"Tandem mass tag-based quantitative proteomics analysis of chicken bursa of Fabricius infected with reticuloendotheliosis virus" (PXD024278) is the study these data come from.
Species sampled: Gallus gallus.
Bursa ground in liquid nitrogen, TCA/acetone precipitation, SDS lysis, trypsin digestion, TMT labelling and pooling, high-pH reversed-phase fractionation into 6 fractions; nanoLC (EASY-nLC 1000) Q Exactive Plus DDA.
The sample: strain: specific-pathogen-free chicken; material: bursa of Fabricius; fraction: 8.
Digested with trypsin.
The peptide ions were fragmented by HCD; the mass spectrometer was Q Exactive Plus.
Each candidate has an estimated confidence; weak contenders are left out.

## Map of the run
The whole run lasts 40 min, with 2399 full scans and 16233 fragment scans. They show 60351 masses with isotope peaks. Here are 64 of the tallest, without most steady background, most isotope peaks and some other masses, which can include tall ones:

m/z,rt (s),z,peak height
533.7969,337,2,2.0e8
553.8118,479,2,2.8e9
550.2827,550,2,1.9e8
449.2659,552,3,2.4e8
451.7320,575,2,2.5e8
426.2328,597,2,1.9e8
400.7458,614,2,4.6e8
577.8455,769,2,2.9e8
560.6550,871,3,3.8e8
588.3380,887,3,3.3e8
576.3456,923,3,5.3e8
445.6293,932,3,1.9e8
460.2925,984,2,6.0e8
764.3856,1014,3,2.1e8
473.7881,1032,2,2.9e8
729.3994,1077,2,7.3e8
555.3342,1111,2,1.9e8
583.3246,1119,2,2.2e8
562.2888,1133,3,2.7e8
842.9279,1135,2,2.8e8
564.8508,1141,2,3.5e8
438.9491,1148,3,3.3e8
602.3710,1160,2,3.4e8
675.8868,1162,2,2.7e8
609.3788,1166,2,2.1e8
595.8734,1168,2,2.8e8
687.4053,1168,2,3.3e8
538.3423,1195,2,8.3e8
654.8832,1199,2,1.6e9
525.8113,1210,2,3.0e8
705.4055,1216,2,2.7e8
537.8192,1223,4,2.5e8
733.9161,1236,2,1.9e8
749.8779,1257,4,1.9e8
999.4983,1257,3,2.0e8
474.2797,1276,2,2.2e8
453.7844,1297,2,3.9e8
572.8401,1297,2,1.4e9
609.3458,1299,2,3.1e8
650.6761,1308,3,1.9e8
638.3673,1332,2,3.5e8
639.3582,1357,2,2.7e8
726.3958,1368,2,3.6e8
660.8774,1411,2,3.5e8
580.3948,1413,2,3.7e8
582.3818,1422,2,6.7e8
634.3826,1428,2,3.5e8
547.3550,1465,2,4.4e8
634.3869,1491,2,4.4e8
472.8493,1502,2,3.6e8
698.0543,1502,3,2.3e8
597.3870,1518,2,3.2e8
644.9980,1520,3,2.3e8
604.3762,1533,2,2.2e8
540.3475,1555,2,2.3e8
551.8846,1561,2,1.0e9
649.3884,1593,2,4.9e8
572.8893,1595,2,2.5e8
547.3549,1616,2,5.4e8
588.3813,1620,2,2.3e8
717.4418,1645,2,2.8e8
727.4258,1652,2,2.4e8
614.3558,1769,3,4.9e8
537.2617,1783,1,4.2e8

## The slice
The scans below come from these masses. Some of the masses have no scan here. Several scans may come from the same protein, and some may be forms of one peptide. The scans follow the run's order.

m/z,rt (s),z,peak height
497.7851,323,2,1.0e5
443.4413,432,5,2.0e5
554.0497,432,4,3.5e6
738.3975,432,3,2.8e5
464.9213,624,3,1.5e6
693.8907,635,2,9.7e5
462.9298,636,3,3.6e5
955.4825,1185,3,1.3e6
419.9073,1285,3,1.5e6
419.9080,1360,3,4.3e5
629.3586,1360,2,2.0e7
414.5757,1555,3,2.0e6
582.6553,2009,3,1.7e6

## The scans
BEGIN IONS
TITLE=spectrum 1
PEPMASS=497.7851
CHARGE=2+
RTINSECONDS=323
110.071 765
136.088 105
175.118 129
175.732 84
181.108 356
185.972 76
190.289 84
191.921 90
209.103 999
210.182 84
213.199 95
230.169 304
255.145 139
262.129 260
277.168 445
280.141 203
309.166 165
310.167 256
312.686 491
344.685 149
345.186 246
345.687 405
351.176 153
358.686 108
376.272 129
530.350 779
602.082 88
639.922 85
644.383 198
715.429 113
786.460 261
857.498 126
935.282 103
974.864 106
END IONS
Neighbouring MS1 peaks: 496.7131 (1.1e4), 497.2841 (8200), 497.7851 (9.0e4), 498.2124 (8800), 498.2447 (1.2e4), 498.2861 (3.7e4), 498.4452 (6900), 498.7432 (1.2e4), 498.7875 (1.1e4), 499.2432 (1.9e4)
Ion assignments:
y1 +K(tmt): 376.27
y3 +PG: 530.35
y4 +N: 644.38
y5 +A: 715.43
y6 +A: 786.46
y7 +A: 857.50
b2 +HA: 209.10
b3 +A: 280.14
b4 +A: 351.18
b3-H2O: 262.13
a2: 181.11
immonium H: 110.07
whole tag: 230.17
Peptide: HAAANPGK(tmt) (confidence 0.99)

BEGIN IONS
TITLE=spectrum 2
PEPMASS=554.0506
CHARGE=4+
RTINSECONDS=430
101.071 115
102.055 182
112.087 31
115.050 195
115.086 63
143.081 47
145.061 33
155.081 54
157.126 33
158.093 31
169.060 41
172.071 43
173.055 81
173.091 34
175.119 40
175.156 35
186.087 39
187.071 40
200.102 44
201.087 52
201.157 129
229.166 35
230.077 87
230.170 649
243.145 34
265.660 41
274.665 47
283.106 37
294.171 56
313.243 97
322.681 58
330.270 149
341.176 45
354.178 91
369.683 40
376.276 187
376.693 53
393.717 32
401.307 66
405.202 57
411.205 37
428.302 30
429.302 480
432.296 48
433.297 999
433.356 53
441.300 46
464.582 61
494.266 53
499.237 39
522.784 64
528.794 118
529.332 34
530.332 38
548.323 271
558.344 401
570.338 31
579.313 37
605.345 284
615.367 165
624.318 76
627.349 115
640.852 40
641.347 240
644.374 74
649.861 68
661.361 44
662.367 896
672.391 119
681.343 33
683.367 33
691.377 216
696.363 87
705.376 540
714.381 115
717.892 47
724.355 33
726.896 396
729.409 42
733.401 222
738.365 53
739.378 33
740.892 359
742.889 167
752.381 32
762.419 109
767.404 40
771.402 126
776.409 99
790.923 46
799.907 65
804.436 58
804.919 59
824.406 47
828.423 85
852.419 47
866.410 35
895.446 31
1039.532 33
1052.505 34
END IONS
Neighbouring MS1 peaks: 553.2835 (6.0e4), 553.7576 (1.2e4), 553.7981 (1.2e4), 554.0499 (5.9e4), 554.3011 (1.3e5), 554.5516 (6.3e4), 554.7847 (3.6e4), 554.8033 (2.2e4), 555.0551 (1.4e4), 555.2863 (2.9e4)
Ion assignments:
y1 +K(tmt): 376.28
y2 +G: 433.30
y3 +D: 548.32
y3++: 274.67
y4 +G: 605.35
y5 +G: 662.37
y6 +A: 733.40
y7 +A: 804.44
y11++: 579.31
y14++ +GGR: 714.38
y15++ +G: 742.89
y16++ +G: 771.40
y17++ +G: 799.91
y18++ +G: 828.42
b2 +K(tmt)A: 429.30
b3 +E: 558.34
b4 +G: 615.37
b5 +G: 672.39
b6 +G: 729.41
b7++ +G: 393.72
b10++ +GGR: 528.79
b13++ +PGA: 641.35
b14++ +Q: 705.38
b15++ +A: 740.89
b15+++: 494.27
b16++ +A: 776.41
b17++ +G: 804.92
y3-H2O++: 265.66
y4-H2O++: 294.17
y5-H2O++: 322.68
b14-H2O++: 696.36
b16-H2O++: 767.40
a1: 330.27
a2: 401.31
int(GG): 115.05
int(AA-CO): 115.09
int(AA): 143.08
int(GD-CO): 145.06
int(PG): 155.08
int(EG-H2O): 169.06
int(GGG): 172.07
int(GD): 173.06
int(AE-CO): 173.09
int(AGG): 186.09
int(EG): 187.07
int(AQ): 200.10
int(AE): 201.09
int(GGD): 230.08
int(PGAQ): 354.18
immonium Q: 101.07
immonium E: 102.06
immonium R-NH3: 112.09
whole tag: 230.17
Peptide: K(tmt)AEGGGGGGRPGAQAAGGDGK(tmt) (confidence 0.99)

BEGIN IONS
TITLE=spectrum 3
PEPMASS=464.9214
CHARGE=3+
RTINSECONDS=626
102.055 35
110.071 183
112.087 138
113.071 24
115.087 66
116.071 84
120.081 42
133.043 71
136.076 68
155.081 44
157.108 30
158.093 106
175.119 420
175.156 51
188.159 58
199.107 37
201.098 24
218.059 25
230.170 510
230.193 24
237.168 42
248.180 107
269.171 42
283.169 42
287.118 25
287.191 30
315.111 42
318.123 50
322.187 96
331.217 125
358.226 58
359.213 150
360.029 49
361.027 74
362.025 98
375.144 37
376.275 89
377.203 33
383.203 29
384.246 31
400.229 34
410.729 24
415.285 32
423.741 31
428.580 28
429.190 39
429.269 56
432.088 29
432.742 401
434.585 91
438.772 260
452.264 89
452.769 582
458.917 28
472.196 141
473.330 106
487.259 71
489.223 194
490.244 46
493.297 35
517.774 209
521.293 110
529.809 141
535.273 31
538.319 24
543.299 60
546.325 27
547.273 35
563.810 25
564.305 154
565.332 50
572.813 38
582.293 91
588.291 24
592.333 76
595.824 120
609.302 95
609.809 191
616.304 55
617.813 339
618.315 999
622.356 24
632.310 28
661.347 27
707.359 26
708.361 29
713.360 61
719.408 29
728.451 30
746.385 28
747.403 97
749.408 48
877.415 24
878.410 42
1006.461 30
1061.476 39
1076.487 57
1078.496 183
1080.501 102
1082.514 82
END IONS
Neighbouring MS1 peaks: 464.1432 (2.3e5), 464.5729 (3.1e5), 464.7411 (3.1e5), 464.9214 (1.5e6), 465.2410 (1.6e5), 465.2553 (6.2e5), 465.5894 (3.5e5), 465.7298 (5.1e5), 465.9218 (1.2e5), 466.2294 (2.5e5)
Ion assignments:
y1 +R: 175.12
y4 +PGC(cam): 489.22
y5++ +K(tmt): 423.74
y7++ +MG: 517.77
b1 +(tmt)-E: 359.21
b3 +MG: 547.27
b4++ +K(tmt): 452.77
b6++ +PG: 529.81
y1-H2O: 157.11
y1-NH3: 158.09
y2-NH3: 318.12
y3-NH3: 375.14
y4-NH3: 472.20
b6-NH3++: 521.29
a1: 331.22
parent-H2O+++: 458.92
int(PGC(cam)): 315.11
int(MGK(tmt)): 546.33
immonium E: 102.06
immonium R-NH3: 112.09
immonium C(cam): 133.04
whole tag: 230.17
Peptide: (tmt)-EMGK(tmt)PGC(cam)R (confidence 0.99)

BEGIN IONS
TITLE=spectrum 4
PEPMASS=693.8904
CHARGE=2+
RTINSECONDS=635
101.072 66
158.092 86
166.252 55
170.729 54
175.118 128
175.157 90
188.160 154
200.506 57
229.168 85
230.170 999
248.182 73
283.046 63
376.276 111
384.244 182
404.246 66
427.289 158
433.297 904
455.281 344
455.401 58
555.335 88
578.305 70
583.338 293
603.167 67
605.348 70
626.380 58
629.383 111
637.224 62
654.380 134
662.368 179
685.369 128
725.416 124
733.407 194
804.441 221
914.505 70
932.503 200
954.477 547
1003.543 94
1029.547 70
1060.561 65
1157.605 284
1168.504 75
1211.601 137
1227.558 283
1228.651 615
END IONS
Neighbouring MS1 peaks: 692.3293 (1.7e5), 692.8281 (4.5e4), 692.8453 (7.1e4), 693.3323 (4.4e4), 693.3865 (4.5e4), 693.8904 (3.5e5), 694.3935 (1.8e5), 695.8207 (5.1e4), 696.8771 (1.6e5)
Against scan 2, this peptide measures about 826.41 Da lighter. Shared peaks include scan 2's y1, y2, y4, y5, y6 and y7.
Ion assignments:
y1 +K(tmt): 376.28
y2 +G: 433.30
y4 +GD: 605.35
y5 +G: 662.37
y6 +A: 733.41
y7 +A: 804.44
y8 +Q: 932.50
y9 +A: 1003.54
y10 +G: 1060.56
b2 +(tmt)-PG: 384.24
b3 +A: 455.28
b4 +Q: 583.34
b5 +A: 654.38
b6 +A: 725.42
b9 +GGD: 954.48
y8-H2O: 914.51
a3: 427.29
a5: 626.38
parent-NH3++: 685.37
immonium Q: 101.07
whole tag: 230.17
Peptide: (tmt)-PGAQAAGGDGK(tmt) (confidence 0.99)

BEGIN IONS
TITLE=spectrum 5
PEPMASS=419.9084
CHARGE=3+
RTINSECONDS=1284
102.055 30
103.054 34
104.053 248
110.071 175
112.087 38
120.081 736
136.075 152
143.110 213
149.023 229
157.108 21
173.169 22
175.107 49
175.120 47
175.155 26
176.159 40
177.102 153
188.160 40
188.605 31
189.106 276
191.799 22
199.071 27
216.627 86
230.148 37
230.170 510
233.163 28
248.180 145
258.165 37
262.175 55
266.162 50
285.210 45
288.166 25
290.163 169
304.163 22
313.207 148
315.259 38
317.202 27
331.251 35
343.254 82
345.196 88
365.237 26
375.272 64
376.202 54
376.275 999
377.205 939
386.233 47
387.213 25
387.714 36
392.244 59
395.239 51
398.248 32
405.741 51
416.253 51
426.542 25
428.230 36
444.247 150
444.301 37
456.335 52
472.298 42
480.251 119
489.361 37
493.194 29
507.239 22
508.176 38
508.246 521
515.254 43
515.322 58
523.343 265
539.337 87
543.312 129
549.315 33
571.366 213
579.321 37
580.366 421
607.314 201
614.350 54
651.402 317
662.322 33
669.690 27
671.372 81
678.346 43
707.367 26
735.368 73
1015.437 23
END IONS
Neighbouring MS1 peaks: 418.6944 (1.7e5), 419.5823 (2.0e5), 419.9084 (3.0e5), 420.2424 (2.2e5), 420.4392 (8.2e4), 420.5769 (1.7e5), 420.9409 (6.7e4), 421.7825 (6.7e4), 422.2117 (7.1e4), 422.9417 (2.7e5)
Ion assignments:
y1 +K(tmt): 376.28
y2 +F: 523.34
y2++: 262.18
y3 +G: 580.37
y4 +A: 651.40
b1 +(tmt)-M(ox): 377.21
b2 +M: 508.25
b3 +V: 607.31
b4 +A: 678.35
b5 +G: 735.37
b2-CH4SO: 444.25
b3-CH4SO: 543.31
b4-CH4SO: 614.35
b5-CH4SO: 671.37
a2: 480.25
a3: 579.32
immonium M: 104.05
immonium F: 120.08
whole tag: 230.17
Peptide: (tmt)-M(ox)MVAGFK(tmt) (confidence 0.99)

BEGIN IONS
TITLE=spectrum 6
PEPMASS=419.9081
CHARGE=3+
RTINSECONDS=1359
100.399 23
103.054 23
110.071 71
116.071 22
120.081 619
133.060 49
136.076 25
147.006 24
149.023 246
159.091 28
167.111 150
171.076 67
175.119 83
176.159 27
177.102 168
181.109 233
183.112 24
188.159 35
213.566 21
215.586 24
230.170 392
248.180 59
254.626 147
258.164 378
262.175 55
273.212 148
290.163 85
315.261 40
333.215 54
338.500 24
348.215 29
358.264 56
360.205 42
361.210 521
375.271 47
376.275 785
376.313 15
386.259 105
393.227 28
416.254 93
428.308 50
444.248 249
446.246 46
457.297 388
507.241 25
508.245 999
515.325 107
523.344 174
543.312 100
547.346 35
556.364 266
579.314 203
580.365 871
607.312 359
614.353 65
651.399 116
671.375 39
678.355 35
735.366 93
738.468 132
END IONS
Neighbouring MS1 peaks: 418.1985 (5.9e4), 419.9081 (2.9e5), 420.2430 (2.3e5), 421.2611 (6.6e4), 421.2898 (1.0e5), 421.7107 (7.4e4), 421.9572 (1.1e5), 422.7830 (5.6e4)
Same precursor as scan 5. A modification may sit on another residue here, which would move the fragments between the two sites. The peaks in common include scan 5's b3, b4, b5, y1, y2, y2++, y3 and y4.
Ion assignments:
y1 +K(tmt): 376.28
y2 +F: 523.34
y2++: 262.18
y3 +G: 580.37
y4 +A: 651.40
b1 +(tmt)-M: 361.21
b2 +M(ox): 508.25
b3 +V: 607.31
b4 +A: 678.36
b5 +G: 735.37
y1-H2O: 358.26
b2-CH4SO: 444.25
b3-CH4SO: 543.31
b4-CH4SO: 614.35
b5-CH4SO: 671.38
a1: 333.22
a3: 579.31
immonium F: 120.08
whole tag: 230.17
Peptide: (tmt)-MM(ox)VAGFK(tmt) (confidence 0.99)

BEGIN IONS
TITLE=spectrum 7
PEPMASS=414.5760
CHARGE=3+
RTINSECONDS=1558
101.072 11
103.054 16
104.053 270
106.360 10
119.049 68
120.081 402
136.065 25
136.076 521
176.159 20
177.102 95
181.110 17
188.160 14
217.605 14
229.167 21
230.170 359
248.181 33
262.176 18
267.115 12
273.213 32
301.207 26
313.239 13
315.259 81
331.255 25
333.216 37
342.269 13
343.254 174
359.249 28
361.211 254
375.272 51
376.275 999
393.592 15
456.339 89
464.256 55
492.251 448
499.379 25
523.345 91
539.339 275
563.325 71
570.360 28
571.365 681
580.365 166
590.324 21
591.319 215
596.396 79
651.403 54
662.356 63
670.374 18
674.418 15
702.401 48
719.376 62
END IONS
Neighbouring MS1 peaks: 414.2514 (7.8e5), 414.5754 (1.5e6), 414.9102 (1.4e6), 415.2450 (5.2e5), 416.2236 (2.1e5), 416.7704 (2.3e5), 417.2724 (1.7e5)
Against scan 6, the neutral mass is about 16.00 Da lighter. The peaks in common include that scan's b1, y1, y2, y2++, y3 and y4. Moved by the same mass: that scan's b2 to 492.25, b3 to 591.32, b4 to 662.36, b5 to 719.38.
Ion assignments:
y1 +K(tmt): 376.28
y2 +F: 523.35
y2++: 262.18
y3 +G: 580.37
y4 +A: 651.40
b1 +(tmt)-M: 361.21
b2 +M: 492.25
b3 +V: 591.32
b4 +A: 662.36
b5 +G: 719.38
y1-NH3: 359.25
a1: 333.22
a2: 464.26
a3: 563.33
immonium M: 104.05
immonium F: 120.08
whole tag: 230.17
Peptide: (tmt)-MMVAGFK(tmt) (confidence 0.99)

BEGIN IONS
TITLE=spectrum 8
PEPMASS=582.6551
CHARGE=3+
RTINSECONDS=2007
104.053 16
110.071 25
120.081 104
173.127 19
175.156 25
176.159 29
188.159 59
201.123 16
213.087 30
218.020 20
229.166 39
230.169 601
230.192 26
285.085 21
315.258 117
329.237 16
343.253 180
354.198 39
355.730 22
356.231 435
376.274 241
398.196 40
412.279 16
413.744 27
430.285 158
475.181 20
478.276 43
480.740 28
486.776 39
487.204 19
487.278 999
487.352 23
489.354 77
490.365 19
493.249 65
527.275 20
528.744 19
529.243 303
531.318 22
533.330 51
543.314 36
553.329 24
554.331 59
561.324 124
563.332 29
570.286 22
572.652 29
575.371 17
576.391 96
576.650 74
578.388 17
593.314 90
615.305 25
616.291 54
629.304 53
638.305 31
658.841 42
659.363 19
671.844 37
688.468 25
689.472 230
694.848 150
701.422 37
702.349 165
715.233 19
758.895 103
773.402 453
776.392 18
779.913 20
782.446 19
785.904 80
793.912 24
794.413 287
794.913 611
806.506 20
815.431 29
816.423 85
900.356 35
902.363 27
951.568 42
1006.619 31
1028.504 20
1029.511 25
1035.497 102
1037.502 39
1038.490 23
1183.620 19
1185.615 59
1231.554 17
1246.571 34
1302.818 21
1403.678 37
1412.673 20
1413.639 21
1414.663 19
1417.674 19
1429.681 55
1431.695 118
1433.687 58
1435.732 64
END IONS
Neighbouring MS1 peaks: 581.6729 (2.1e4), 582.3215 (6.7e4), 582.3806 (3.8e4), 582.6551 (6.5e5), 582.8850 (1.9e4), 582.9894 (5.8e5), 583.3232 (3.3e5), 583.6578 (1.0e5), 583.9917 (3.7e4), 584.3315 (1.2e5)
Ion assignments: nothing assigned
Peptide: no peptide assigned

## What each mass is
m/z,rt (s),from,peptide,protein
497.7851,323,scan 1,HAAANPGK(tmt),HNRNPU
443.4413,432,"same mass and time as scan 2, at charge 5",K(tmt)AEGGGGGGRPGAQAAGGDGK(tmt),HNRNPU
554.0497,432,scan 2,K(tmt)AEGGGGGGRPGAQAAGGDGK(tmt),HNRNPU
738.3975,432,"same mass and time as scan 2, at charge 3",K(tmt)AEGGGGGGRPGAQAAGGDGK(tmt),HNRNPU
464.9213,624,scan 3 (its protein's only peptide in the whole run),(tmt)-EMGK(tmt)PGC(cam)R,RPL7L1 (rests on one peptide)
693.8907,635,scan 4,(tmt)-PGAQAAGGDGK(tmt),HNRNPU
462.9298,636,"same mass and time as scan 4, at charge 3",(tmt)-PGAQAAGGDGK(tmt),HNRNPU
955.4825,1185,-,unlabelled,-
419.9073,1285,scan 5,(tmt)-M(ox)MVAGFK(tmt),HNRNPU
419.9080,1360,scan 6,(tmt)-MM(ox)VAGFK(tmt),HNRNPU
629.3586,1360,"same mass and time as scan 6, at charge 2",(tmt)-MM(ox)VAGFK(tmt),HNRNPU
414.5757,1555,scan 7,(tmt)-MMVAGFK(tmt),HNRNPU
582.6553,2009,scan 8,unlabelled,-

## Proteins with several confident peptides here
- Scans 1, 2, 4, 5, 6 and 7: 4 peptides of Heterogeneous nuclear ribonucleoprotein U (HNRNPU, A0A8V0XYP5). These scans cover residues 230-250, 533-540 and 553-559 of its 842 residues.